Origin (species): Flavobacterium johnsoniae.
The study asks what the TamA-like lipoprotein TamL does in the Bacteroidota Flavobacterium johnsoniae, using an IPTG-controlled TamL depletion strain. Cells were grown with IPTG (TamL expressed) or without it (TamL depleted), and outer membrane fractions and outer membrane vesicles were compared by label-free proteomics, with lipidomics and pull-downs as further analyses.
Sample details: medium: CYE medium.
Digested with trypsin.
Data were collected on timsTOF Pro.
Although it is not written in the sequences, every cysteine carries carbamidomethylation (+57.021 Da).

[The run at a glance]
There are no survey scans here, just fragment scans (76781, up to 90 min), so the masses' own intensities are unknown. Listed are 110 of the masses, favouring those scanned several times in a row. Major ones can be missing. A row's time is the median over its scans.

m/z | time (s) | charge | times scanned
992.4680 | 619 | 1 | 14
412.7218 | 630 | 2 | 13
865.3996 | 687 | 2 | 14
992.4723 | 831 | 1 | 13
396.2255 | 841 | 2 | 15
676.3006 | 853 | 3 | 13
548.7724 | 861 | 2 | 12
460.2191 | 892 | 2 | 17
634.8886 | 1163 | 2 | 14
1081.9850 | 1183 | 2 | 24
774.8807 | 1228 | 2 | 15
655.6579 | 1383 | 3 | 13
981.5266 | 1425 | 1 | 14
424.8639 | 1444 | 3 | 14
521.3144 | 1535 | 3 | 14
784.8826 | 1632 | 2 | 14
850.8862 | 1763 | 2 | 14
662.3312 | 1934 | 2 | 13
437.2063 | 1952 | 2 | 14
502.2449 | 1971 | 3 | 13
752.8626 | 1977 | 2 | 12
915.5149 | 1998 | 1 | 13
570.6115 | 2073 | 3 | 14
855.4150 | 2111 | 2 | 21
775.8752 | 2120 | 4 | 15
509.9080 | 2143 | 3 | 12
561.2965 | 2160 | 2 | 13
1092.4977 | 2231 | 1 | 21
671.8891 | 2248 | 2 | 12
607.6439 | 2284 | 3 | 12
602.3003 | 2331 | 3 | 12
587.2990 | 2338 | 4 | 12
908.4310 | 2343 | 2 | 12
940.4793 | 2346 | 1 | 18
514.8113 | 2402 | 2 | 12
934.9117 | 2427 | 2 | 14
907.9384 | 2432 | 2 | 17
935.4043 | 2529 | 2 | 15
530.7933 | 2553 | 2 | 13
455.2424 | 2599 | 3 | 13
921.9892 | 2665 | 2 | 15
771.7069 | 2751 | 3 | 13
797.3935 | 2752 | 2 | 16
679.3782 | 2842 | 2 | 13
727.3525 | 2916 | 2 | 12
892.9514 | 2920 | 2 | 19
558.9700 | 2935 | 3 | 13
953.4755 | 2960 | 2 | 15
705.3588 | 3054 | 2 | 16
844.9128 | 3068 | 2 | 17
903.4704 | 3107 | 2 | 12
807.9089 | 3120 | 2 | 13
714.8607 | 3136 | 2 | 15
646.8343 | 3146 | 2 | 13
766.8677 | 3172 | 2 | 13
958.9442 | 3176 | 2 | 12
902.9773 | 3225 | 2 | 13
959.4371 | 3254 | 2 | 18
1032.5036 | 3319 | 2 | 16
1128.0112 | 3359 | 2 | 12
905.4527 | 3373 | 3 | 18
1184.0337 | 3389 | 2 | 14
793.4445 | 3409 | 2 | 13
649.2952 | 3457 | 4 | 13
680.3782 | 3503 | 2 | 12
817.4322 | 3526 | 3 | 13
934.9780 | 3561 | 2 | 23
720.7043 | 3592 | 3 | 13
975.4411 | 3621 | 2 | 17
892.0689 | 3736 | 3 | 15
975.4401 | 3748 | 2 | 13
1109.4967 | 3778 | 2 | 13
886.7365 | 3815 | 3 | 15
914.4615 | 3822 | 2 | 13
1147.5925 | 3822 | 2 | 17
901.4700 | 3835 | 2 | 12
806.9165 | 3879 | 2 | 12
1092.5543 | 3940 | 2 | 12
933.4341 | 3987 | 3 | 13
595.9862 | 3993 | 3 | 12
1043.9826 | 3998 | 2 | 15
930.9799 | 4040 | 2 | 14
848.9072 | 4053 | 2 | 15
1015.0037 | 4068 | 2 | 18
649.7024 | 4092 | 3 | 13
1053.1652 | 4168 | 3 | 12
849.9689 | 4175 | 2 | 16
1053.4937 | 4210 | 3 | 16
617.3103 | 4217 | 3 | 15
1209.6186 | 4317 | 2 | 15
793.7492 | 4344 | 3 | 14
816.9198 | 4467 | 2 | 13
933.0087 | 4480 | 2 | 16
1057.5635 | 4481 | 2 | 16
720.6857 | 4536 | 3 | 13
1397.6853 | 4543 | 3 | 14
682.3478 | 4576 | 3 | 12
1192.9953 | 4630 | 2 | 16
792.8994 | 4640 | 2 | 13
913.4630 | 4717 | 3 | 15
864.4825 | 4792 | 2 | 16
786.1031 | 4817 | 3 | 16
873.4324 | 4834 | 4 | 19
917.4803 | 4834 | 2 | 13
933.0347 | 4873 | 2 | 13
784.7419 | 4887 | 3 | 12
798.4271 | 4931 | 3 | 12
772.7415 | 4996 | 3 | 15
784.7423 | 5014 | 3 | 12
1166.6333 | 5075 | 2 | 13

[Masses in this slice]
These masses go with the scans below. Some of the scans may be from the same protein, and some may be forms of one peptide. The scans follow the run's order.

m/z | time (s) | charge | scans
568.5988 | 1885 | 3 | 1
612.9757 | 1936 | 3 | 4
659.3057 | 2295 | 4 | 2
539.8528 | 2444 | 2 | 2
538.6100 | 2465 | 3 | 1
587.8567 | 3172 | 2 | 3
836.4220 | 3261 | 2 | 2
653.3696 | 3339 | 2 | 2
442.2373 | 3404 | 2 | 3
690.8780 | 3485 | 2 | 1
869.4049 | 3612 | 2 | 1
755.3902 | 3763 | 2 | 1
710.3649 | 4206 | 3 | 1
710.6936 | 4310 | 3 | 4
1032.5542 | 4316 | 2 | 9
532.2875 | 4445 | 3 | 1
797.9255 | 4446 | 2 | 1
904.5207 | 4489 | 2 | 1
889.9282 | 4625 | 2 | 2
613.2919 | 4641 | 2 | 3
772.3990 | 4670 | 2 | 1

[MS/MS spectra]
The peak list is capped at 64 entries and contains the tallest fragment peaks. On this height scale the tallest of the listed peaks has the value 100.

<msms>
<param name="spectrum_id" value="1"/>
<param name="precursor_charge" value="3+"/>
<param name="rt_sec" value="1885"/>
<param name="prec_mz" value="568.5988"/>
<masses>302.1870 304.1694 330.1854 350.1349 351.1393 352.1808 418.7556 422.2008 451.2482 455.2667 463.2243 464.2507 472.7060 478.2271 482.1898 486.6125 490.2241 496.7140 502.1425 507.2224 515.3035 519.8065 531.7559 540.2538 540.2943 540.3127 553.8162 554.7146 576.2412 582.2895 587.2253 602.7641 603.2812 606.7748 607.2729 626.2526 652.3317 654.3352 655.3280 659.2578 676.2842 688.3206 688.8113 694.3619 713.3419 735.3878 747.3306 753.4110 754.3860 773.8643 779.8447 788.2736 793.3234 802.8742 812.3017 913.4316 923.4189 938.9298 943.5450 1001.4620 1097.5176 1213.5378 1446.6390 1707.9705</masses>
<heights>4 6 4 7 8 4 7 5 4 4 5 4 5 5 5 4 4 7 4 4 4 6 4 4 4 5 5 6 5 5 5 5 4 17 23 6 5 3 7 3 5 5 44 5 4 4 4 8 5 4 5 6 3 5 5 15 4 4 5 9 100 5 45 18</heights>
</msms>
Candidate sequences:
#1 TGVAYDPSCVDHQVR 90%
Marked peaks:
1097.5176  y9
1446.6390  y12
607.2729  b6
606.7748  y10 2+
913.4316  y7
350.1349  AYD internal
540.2538  y9-H2O 2+
735.3878  y6-H2O
654.3352  y5

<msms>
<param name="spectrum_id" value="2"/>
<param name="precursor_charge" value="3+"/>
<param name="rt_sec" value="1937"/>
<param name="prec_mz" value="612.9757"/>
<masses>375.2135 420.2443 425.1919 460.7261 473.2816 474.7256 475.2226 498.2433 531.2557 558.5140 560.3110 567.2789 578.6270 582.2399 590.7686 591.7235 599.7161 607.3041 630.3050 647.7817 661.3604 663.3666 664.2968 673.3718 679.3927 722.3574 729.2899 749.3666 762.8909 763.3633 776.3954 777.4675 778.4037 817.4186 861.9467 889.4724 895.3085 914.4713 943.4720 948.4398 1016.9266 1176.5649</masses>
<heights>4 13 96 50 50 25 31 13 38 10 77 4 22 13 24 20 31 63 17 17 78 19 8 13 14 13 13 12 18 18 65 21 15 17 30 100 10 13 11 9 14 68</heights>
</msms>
Candidate sequences:
#1 NAQHFHNVLDTSVQAR 90%
Marked peaks:
889.4724  y8
425.1919  b7 2+
661.3604  y6
560.3110  y5
1176.5649  b10
776.3954  y7
607.3041  parent-NH3 3+
473.2816  y4
861.9467  y15 2+
474.7256  b8 2+
630.3050  b11-H2O 2+
817.4186  y14-H2O 2+
498.2433  FHNV internal
948.4398  b8

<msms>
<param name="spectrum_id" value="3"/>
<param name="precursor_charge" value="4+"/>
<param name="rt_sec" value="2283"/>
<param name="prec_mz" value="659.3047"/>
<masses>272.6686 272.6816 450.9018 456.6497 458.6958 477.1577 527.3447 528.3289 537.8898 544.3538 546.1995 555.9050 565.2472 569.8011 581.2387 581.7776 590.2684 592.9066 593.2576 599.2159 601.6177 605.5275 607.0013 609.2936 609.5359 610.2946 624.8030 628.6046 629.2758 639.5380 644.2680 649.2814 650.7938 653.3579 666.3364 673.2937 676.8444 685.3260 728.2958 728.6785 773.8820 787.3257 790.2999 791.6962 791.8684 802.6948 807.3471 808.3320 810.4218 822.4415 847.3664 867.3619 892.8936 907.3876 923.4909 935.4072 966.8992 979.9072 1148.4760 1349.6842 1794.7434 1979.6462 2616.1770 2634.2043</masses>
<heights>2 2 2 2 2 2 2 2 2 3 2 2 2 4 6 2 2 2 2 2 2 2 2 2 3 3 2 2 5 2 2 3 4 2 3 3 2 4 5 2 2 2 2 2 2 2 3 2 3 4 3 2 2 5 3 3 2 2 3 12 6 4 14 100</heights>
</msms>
Candidate sequences:
#1 AENHEFSFEGHPNNTTYDQLKR 90%
Marked peaks:
2634.2043  parent
1349.6842  y11
1794.7434  b16-H2O
581.2387  b5
728.2958  b6
685.3260  y17 3+
822.4415  y6
569.8011  y9 2+
923.4909  y7
544.3538  y4
666.3364  y11-H2O 2+
847.3664  b15-H2O 2+
1148.4760  b10
272.6816  y4 2+
979.9072  b17-NH3 2+

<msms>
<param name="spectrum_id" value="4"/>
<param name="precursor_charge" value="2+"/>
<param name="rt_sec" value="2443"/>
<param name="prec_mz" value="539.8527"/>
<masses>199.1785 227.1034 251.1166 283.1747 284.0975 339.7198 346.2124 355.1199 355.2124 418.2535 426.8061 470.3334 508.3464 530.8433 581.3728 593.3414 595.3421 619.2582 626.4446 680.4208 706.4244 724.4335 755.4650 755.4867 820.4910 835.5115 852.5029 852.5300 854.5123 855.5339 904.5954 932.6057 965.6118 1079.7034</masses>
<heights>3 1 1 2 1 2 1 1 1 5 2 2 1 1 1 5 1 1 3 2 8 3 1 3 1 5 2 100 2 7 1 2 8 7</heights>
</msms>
Candidate sequences:
#1 LLPERPLIK 99%
Marked peaks:
852.5300  y7
706.4244  b6
965.6118  y8
418.2535  y7-NH3 2+
593.3414  PERPL internal
835.5115  y7-NH3
755.4867  y6
626.4446  y5
199.1785  a2
932.6057  b8
470.3334  y4
227.1034  PE internal
530.8433  parent-H2O 2+
904.5954  a8

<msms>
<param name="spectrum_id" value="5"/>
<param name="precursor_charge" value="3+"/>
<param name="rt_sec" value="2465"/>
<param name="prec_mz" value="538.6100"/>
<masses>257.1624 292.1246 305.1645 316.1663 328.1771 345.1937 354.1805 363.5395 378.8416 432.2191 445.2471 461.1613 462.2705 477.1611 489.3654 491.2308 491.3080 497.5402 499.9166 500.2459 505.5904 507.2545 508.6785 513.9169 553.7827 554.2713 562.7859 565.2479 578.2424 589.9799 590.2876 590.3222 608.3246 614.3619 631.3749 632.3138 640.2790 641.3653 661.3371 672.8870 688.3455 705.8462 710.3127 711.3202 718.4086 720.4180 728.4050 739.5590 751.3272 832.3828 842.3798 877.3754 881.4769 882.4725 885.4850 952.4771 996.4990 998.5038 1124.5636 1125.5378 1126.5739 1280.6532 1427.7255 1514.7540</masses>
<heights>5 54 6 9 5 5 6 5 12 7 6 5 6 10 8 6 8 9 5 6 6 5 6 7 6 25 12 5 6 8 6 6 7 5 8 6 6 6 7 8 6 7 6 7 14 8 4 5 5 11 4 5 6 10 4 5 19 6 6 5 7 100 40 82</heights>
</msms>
Candidate sequences:
#1 VSFGVQDYSEKVQK 99%
Marked peaks:
1280.6532  y11
1514.7540  y13
1427.7255  y12
554.2713  y9-NH3 2+
996.4990  y8
718.4086  y6
562.7859  y9 2+
316.1663  b3-H2O
631.3749  y5
705.8462  y12-NH3 2+
505.5904  y13 3+
553.7827  y9-H2O 2+
632.3138  y11-NH3 2+
881.4769  y7
1124.5636  y9
257.1624  y2-H2O

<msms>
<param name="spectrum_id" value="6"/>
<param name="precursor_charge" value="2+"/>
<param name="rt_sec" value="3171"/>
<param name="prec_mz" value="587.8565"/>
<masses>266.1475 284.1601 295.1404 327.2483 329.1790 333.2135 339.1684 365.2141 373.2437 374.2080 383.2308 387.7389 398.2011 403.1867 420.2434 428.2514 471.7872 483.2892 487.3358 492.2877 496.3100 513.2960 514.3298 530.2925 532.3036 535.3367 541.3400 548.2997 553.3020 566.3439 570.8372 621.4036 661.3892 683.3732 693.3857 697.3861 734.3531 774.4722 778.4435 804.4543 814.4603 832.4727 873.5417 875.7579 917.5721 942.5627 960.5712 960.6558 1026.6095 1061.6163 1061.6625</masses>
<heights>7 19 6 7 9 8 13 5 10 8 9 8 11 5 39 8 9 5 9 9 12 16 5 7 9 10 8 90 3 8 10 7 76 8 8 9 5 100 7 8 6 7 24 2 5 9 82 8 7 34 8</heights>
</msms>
Candidate sequences:
#1 ITSVLIGASSVK 99%
Marked peaks:
774.4722  y8
548.2997  y6
960.5712  y10
661.3892  y7
420.2434  y4
1061.6163  y11
873.5417  y9
284.1601  b3-H2O
496.3100  b5-H2O
942.5627  y10-H2O
471.7872  y10-H2O 2+
329.1790  IGAS internal
383.2308  b4-H2O
387.7389  y8 2+
333.2135  y3
530.2925  y6-H2O
514.3298  b5

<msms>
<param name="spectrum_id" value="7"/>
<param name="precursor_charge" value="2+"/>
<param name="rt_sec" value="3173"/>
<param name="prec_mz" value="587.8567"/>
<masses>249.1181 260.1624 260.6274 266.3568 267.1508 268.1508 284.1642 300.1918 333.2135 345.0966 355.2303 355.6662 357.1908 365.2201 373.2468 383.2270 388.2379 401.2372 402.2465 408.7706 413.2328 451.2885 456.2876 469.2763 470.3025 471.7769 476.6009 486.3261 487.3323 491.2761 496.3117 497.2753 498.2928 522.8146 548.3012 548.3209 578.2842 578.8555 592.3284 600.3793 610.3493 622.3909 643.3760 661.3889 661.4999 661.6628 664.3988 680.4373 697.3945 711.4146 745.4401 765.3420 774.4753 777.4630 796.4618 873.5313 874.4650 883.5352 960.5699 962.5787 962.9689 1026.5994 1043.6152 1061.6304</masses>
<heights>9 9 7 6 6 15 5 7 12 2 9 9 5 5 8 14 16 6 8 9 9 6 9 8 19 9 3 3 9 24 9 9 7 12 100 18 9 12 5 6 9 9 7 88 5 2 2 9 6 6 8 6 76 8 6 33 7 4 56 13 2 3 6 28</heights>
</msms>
Same precursor as scan 6 and at about the same time. Shared peaks include scan 6's y3, y6, y7, y8, y9, y10 and y11.
Candidate sequences:
#1 ITSVLIGASSVK 99%
Marked peaks:
548.3012  y6
661.3889  y7
774.4753  y8
960.5699  y10
873.5313  y9
1061.6304  y11
491.2761  y5
383.2270  b4-H2O
578.8555  parent-H2O 2+
333.2135  y3
471.7769  y10-H2O 2+
355.2303  LIGA internal
496.3117  b5-H2O
373.2468  a4
643.3760  y7-H2O
300.1918  SVL internal
401.2372  b4
1043.6152  y11-H2O
284.1642  b3-H2O

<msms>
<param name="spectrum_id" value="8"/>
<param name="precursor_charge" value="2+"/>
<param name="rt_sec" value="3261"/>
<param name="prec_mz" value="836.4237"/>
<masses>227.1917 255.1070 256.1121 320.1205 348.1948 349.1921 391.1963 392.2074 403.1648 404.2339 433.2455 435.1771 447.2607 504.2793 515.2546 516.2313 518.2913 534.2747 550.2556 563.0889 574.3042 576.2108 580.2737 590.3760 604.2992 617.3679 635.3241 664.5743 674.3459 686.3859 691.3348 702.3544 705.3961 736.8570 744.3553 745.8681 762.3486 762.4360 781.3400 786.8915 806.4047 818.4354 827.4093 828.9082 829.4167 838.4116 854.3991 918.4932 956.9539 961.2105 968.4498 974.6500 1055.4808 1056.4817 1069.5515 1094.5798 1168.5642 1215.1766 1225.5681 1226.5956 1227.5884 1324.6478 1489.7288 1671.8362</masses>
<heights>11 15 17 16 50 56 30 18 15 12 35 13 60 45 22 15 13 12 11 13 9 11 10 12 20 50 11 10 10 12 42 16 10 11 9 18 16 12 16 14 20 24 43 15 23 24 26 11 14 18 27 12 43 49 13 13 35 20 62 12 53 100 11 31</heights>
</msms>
Candidate sequences:
#1 ALYVGISNYSAEQTR 99%
Marked peaks:
1324.6478  y12
1225.5681  y11
447.2607  b4
348.1948  b3
617.3679  b6
1056.4817  y9 isotope
504.2793  b5
827.4093  parent-H2O 2+
1055.4808  y9
691.3348  y6
1168.5642  y10
433.2455  LYVG internal
1671.8362  parent
968.4498  y8
854.3991  y7
818.4354  b8
515.2546  y4-H2O
604.2992  y5
516.2313  y4-NH3
686.3859  b7-H2O
744.3553  y13 2+

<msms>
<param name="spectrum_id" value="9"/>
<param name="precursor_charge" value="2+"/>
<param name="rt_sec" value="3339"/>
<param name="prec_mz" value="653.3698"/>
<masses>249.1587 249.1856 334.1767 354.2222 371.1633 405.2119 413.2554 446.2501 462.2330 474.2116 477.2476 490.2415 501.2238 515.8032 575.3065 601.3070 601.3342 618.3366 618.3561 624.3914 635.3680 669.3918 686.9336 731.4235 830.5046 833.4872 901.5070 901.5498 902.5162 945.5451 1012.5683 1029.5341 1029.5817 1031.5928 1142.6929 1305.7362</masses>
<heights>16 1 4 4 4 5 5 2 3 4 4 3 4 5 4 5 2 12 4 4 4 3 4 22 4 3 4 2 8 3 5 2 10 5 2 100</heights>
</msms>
Candidate sequences:
#1 YIQAVLKEWR 99%
Marked peaks:
1305.7362  parent
731.4235  y5
249.1587  a2
618.3366  y4
1029.5817  y8
405.2119  b3
1012.5683  y8-NH3
601.3070  y4-NH3
830.5046  y6
490.2415  y3
945.5451  b8

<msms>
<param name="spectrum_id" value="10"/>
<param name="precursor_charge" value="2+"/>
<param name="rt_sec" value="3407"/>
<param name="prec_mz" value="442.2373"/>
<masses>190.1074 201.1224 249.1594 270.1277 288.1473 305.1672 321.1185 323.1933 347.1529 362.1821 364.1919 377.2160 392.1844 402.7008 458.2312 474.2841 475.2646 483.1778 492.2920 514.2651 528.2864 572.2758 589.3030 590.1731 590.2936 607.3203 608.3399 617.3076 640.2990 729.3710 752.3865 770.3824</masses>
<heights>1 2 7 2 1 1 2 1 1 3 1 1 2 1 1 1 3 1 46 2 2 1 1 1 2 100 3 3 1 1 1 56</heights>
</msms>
Candidate sequences:
#1 LYDLGFR 98%
Marked peaks:
607.3203  y5
770.3824  y6
492.2920  y4
249.1594  a2
475.2646  y4-NH3
362.1821  y3-NH3
590.2936  y5-NH3
392.1844  b3
474.2841  y4-H2O
752.3865  y6-H2O
589.3030  y5-H2O
364.1919  a3

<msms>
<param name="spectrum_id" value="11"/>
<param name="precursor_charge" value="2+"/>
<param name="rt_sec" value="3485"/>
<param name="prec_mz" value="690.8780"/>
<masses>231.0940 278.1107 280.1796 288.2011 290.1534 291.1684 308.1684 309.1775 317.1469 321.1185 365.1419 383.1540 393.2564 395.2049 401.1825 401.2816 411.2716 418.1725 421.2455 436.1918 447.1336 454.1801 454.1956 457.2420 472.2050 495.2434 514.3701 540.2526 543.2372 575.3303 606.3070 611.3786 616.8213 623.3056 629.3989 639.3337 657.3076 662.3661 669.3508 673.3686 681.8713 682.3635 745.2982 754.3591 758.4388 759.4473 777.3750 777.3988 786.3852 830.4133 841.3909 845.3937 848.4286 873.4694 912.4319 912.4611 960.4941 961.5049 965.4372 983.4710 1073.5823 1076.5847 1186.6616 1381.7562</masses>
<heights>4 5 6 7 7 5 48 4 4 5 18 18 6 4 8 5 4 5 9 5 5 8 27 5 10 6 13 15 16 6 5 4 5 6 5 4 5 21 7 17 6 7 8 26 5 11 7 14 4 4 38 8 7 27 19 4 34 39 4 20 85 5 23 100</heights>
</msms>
Candidate sequences:
#1 GHILSDEDLIIR 99%
Marked peaks:
1073.5823  y9
308.1684  b3
961.5049  y8 isotope
960.4941  y8
873.4694  y7
1186.6616  y10
662.3661  y11 2+
514.3701  y4
682.3635  parent-NH3 2+
288.2011  y2
280.1796  a3
681.8713  parent-H2O 2+
623.3056  b6
447.1336  SDED internal
758.4388  y6
401.2816  y3
629.3989  y5
611.3786  y5-H2O

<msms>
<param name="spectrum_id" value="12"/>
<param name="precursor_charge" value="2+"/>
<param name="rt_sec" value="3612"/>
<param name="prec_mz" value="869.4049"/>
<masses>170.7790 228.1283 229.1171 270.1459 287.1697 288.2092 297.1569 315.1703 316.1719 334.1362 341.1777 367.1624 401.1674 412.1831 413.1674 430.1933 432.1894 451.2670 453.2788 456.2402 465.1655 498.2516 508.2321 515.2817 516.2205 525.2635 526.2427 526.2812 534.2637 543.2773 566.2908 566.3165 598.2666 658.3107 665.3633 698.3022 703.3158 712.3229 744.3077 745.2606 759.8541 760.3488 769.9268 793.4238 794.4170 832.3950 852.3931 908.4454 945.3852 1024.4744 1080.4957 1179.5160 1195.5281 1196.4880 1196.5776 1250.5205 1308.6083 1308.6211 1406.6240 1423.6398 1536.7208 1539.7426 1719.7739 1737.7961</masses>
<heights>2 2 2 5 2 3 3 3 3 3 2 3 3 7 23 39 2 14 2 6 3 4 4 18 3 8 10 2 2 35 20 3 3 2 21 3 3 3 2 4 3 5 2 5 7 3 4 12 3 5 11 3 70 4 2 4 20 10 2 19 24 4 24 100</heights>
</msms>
Candidate sequences:
#1 SPQTETWDVEFRDK 60%
#2 something unlisted 40%
Marked peaks:
1536.7208  y12-NH3
908.4454  y7
793.4238  y6
945.3852  b8

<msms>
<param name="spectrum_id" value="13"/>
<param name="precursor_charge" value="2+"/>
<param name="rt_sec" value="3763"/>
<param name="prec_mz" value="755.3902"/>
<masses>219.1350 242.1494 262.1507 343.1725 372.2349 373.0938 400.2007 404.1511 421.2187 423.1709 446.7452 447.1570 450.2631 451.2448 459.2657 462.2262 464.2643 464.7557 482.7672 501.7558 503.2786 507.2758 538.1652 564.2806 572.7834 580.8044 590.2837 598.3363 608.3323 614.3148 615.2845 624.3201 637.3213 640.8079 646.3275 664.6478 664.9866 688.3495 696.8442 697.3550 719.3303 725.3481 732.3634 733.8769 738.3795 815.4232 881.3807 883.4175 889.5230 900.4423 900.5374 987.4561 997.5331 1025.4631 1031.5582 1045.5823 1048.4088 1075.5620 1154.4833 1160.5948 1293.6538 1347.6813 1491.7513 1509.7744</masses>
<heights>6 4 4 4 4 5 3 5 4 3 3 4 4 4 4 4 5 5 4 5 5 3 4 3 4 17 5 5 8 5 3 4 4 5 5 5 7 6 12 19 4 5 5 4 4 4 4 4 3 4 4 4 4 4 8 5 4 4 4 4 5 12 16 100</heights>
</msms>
Candidate sequences:
#1 RKSPETNLFSMTV 99%
Marked peaks:
1509.7744  parent
697.3550  y6
580.8044  b10 2+
696.8442  b12 2+
219.1350  y2
688.3495  b12-NH3 2+
646.3275  b11 2+
598.3363  b5
1160.5948  b10
637.3213  b11-H2O 2+
372.2349  b3

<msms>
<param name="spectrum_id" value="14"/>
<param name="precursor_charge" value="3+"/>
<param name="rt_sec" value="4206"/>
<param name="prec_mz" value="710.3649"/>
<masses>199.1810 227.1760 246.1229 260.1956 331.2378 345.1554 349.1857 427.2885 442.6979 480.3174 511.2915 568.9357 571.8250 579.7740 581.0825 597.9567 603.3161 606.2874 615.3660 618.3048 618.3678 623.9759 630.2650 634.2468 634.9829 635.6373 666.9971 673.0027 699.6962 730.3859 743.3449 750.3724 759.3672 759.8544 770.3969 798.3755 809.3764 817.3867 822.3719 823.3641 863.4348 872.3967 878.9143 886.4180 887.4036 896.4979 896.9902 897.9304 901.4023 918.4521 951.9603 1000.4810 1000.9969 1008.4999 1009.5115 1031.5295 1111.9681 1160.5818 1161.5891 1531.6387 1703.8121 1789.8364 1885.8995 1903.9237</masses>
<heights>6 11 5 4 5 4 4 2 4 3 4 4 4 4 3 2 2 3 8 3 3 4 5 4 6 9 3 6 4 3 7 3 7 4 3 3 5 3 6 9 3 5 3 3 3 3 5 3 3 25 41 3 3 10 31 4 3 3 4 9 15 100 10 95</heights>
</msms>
Candidate sequences:
#1 LLLSANGYHEIGMDHFALK 99%
Marked peaks:
1789.8364  y16
951.9603  y17 2+
918.4521  y8
227.1760  b2
1885.8995  y17-NH3
1008.4999  y18 2+
615.3660  y5
759.3672  y13 2+
634.9829  y17 3+
199.1810  a2
331.2378  y3
260.1956  y2
1031.5295  y9
730.3859  y6
886.4180  y16-H2O 2+
817.3867  b15-H2O 2+
1160.5818  y10
480.3174  b5-H2O
750.3724  y13-H2O 2+
427.2885  b4

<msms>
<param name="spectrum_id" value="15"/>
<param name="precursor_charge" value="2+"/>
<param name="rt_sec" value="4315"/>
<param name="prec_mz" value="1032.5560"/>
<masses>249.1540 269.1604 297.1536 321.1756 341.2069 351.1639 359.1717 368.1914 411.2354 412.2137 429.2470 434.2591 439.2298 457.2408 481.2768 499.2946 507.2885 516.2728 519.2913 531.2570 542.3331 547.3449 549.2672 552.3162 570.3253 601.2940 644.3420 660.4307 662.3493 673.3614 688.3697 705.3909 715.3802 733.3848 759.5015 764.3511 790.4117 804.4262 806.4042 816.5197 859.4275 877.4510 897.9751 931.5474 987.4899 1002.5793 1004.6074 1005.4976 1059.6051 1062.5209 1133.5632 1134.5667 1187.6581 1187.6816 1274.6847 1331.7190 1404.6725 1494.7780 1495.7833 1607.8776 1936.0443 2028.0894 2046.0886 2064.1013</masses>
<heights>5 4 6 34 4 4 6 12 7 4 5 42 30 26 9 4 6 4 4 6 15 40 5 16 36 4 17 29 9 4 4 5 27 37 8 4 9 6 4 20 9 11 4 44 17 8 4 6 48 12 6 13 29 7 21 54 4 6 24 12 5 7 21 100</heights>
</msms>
Candidate sequences: unidentified
Some peaks fit a peptide that may have been co-isolated: GAAASVLYGSQGANGVILLSSK/2 at m/z 1032.05, with y3 321.1756, y4 434.2591, b6 457.2408, y5 547.3449, b7 570.3253, y6 660.4307, b8 733.3848, y7 759.5015, b9 790.4117, y8 816.5197, b11 1005.4976, b12 1062.5209, b13 1133.5632

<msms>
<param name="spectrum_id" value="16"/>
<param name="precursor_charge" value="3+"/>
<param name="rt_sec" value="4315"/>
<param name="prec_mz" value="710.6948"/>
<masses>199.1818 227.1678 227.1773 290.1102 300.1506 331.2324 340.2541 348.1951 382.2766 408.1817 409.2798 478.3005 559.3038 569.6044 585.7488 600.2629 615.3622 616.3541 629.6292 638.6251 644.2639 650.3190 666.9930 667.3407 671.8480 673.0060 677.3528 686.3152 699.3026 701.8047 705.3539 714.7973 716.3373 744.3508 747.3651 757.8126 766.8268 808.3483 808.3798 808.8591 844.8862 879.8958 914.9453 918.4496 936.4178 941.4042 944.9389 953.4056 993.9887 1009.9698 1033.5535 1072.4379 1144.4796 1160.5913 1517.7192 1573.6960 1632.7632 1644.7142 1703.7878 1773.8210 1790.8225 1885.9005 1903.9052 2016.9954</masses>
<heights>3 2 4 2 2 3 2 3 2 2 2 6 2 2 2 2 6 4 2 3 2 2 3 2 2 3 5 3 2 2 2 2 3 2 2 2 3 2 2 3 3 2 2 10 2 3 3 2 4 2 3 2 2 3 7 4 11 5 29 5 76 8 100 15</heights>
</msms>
Against scan 14, the neutral mass is about 0.99 Da heavier. Shared peaks include scan 14's b2, y3, y5, y8 and y10. Moved by the same mass: that scan's y16 to 1790.8225.
Candidate sequences:
#1 LLLSAN(+0.98)GYHEIGMDHFALK 98%
Marked peaks:
1903.9052  y17
1790.8225  y16
1703.7878  y15
2016.9954  y18
1632.7632  y14
918.4496  y8
1885.9005  y17-H2O
1517.7192  y13
478.3005  y4
615.3622  y5
1773.8210  y16-NH3
227.1773  b2
331.2324  y3
1160.5913  y10
199.1818  a2
673.0060  y18 3+
340.2541  b3
409.2798  b4-H2O
808.3798  y14-NH3 2+

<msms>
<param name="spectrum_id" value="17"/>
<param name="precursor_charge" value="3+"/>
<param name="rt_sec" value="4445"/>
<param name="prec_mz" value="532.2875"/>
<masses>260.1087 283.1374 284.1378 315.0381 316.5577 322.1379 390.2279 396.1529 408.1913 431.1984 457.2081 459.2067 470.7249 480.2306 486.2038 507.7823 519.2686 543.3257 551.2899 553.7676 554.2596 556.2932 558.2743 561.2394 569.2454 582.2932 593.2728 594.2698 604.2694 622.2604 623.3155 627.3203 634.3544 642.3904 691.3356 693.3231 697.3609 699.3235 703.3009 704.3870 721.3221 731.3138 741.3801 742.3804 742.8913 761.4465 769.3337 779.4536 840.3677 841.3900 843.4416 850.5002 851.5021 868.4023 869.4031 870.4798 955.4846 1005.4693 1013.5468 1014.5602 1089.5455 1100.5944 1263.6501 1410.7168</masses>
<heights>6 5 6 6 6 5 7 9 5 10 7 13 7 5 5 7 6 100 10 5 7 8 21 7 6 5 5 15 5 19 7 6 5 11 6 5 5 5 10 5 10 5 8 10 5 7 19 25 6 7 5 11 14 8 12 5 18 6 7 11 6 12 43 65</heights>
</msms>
Candidate sequences:
#1 LAFYSYAHVPWIK 99%
Marked peaks:
543.3257  y4
1410.7168  y11
1263.6501  y10
779.4536  y6
1100.5944  y9
642.3904  y5
850.5002  y7
741.3801  y12 2+
390.2279  y6 2+
623.3155  y10-H2O 2+
1013.5468  y8
284.1378  PW internal
582.2932  b5
322.1379  SYA internal
697.3609  y11-NH3 2+

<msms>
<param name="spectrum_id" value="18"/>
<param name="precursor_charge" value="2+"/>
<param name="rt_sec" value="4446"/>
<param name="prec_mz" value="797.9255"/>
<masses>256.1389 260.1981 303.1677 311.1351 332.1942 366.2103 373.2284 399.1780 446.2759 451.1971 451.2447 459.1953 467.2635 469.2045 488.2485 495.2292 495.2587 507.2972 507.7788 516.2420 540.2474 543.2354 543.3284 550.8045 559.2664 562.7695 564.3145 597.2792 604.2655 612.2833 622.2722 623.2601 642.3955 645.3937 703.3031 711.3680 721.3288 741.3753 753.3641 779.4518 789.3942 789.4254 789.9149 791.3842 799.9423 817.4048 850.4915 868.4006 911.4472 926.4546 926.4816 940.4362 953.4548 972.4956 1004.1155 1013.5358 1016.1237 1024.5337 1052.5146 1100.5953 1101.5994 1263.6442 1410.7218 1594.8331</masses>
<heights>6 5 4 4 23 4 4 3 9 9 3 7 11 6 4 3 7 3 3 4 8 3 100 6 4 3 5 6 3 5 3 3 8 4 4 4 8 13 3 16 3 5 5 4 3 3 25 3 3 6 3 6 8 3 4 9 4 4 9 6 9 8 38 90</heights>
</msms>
The same neutral mass as scan 17, in a different charge state and at about the same time. Shared peaks include that scan's y4, y5, y6, y7, y9, y10, y11 and y12 2+.
Candidate sequences:
#1 LAFYSYAHVPWIK 99%
Marked peaks:
543.3284  y4
1594.8331  parent
1410.7218  y11
850.4915  y7
332.1942  b3
779.4518  y6
741.3753  y12 2+
467.2635  a4
446.2759  y3
1052.5146  b9
953.4548  b8
1263.6442  y10
642.3955  y5
459.1953  SYAH internal
495.2587  b4
469.2045  AFYS internal
1100.5953  y9
550.8045  y9 2+
789.4254  parent-NH3 2+
260.1981  y2

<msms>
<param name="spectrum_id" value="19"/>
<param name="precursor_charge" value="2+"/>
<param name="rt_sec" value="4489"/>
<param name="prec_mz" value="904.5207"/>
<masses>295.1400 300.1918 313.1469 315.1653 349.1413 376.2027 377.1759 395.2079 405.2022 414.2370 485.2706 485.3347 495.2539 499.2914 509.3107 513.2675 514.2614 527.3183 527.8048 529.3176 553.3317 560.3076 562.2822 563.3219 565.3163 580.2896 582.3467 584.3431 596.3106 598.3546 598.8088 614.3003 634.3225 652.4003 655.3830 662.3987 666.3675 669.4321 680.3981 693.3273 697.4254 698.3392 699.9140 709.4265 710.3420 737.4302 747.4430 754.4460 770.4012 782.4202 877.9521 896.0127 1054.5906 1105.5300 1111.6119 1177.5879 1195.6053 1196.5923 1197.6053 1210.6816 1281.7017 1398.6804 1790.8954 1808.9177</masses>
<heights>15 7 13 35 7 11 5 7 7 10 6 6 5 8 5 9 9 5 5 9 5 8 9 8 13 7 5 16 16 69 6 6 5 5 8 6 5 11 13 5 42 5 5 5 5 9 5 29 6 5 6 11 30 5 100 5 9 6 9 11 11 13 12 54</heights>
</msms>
Candidate sequences:
#1 SNIVLAVGPGLNIDQAVK 90%
Marked peaks:
1111.6119  y11
598.3546  b6
697.4254  b7
315.1653  b3
1054.5906  y10
754.4460  b8
680.3981  b7-NH3
669.4321  a7
1210.6816  y12
1281.7017  y13
896.0127  parent-NH3 2+
414.2370  b4
737.4302  b8-NH3
560.3076  y5
655.3830  y6-H2O
300.1918  y3-NH3
770.4012  y7-NH3
747.4430  y15 2+
509.3107  b5-H2O
527.8048  y10 2+
527.3183  b5

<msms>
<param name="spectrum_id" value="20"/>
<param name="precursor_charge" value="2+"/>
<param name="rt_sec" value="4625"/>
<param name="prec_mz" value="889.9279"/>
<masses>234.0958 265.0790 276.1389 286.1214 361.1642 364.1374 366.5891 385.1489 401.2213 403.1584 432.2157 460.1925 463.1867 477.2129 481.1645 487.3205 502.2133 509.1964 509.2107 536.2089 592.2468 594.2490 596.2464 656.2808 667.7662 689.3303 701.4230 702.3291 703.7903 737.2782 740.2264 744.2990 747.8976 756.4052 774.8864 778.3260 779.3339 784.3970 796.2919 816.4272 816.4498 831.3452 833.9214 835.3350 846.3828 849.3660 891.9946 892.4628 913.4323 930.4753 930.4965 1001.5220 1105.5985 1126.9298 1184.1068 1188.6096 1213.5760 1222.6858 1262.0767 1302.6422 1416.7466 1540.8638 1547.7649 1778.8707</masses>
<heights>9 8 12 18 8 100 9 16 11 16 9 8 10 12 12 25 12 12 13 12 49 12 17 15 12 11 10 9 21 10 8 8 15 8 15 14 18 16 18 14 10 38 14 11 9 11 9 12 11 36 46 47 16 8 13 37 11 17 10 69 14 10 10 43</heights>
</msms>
Candidate sequences:
#1 TMMIDWANDDVNLLK 99%
Marked peaks:
364.1374  b3
1302.6422  y11
592.2468  b5
1001.5220  y9
930.4965  y8
831.3452  b7-H2O
487.3205  y4
778.3260  b6
477.2129  b4
849.3660  b7
701.4230  y6
816.4498  y7

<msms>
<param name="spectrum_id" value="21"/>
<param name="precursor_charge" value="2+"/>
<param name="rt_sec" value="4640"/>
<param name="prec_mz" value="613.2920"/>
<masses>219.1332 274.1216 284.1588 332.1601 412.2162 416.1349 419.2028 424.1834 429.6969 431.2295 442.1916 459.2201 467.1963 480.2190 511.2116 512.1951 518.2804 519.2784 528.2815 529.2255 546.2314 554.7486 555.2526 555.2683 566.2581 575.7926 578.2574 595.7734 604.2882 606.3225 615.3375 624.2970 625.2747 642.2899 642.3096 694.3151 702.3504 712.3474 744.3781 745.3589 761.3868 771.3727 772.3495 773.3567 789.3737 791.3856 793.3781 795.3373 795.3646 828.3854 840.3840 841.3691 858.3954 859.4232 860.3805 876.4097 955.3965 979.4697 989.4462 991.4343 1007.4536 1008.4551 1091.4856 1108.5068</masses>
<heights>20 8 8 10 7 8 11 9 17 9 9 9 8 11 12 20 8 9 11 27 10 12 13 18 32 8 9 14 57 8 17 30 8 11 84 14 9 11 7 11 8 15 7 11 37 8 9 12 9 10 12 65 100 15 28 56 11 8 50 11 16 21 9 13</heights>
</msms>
Candidate sequences:
#1 SPETNLFSMTV 98%
Marked peaks:
858.3954  b8-H2O
642.3096  b6
604.2882  parent-H2O 2+
876.4097  b8
989.4462  b9-H2O
789.3737  b7
566.2581  y5-H2O
624.2970  b6-H2O
529.2255  b5
1008.4551  b9 isotope
219.1332  y2
512.1951  b5-NH3
1007.4536  b9
771.3727  b7-H2O
1108.5068  b10
511.2116  b5-H2O
419.2028  y4-H2O
332.1601  y3-H2O
442.1916  PETN internal
702.3504  PETNLF internal
1091.4856  b10-NH3
793.3781  y7-H2O
467.1963  FSMT internal
625.2747  b6-NH3
761.3868  a7
772.3495  b7-NH3

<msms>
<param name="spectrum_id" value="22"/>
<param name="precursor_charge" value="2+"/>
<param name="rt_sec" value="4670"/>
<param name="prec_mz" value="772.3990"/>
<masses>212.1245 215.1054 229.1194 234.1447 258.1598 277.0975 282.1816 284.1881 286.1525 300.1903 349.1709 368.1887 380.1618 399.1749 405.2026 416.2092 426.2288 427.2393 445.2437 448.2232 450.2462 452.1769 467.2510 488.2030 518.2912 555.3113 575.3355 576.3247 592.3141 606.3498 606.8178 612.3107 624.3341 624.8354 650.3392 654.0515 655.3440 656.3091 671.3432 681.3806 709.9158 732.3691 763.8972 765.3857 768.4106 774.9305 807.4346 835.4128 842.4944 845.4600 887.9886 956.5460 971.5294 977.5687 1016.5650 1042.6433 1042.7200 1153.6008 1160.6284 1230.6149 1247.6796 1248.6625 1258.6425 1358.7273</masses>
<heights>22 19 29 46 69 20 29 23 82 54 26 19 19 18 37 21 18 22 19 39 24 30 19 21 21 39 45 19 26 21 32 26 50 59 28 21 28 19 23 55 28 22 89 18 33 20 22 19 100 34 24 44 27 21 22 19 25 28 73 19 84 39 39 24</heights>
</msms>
Candidate sequences:
#1 WVENGLLDVLEEK 90%
Marked peaks:
763.8972  parent-NH3 2+
286.1525  b2
258.1598  a2
1258.6425  y11
405.2026  y3
845.4600  y7
732.3691  y6
518.2912  y4

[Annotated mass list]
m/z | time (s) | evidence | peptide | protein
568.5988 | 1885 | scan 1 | TGVAYDPSCVDHQVR | Prokaryotic RING finger family 4 (A5FAM6)
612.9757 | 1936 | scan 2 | NAQHFHNVLDTSVQAR | Prokaryotic RING finger family 4 (A5FAM6)
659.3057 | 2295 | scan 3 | AENHEFSFEGHPNNTTYDQLKR | Coproporphyrinogen-III oxidase (A5FGU6)
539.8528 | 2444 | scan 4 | LLPERPLIK | Coproporphyrinogen-III oxidase (A5FGU6)
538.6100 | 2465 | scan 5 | VSFGVQDYSEKVQK | Coproporphyrinogen-III oxidase (A5FGU6)
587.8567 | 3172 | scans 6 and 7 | ITSVLIGASSVK | L-glyceraldehyde 3-phosphate reductase (A0A1M5JHH8)
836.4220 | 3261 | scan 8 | ALYVGISNYSAEQTR | L-glyceraldehyde 3-phosphate reductase (A0A1M5JHH8)
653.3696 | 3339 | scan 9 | YIQAVLKEWR | Coproporphyrinogen-III oxidase (A5FGU6)
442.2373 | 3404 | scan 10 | LYDLGFR | Coproporphyrinogen-III oxidase (A5FGU6)
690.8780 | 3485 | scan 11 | GHILSDEDLIIR | Coproporphyrinogen-III oxidase (A5FGU6)
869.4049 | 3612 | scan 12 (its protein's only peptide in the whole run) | SPQTETWDVEFRDK (uncertain) | Uncharacterized protein (A0A1M5PU15), if the peptide is right (rests on one peptide)
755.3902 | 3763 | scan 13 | RKSPETNLFSMTV | Coproporphyrinogen-III oxidase (A5FGU6)
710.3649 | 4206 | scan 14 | LLLSANGYHEIGMDHFALK | Coproporphyrinogen-III oxidase (A5FGU6)
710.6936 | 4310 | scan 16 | LLLSAN(+0.98)GYHEIGMDHFALK | Coproporphyrinogen-III oxidase (A5FGU6)
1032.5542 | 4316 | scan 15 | unknown | -
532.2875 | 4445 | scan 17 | LAFYSYAHVPWIK | Coproporphyrinogen-III oxidase (A5FGU6)
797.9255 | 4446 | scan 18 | LAFYSYAHVPWIK | Coproporphyrinogen-III oxidase (A5FGU6)
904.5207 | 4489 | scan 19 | SNIVLAVGPGLNIDQAVK | RagB/SusD domain protein (A5FBI4)
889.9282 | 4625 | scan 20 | TMMIDWANDDVNLLK | ilvC
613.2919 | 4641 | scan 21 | SPETNLFSMTV | Coproporphyrinogen-III oxidase (A5FGU6)
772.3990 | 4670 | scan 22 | WVENGLLDVLEEK | L-glyceraldehyde 3-phosphate reductase (A0A1M5JHH8)

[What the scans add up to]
- Scans 1 and 2: 2 peptides of Prokaryotic RING finger family 4 (Fjoh_4747, A5FAM6). These scans cover residues 262-277 and 636-650 of its 746 residues.
- Scans 3, 4, 5, 9, 10, 11, 13, 14, 16, 17, 18 and 21: 10 peptides of Coproporphyrinogen-III oxidase (Fjoh_2542, A5FGU6). These scans cover residues 84-93, 98-106, 137-165, 167-180, 237-249, 276-294, 361-372 and 442-454 of its 454 residues.
- Scans 6, 7, 8 and 22: 3 peptides of L-glyceraldehyde 3-phosphate reductase (SAMN05444388_102538, A0A1M5JHH8). These scans cover residues 151-165, 191-203 and 280-291 of its 318 residues.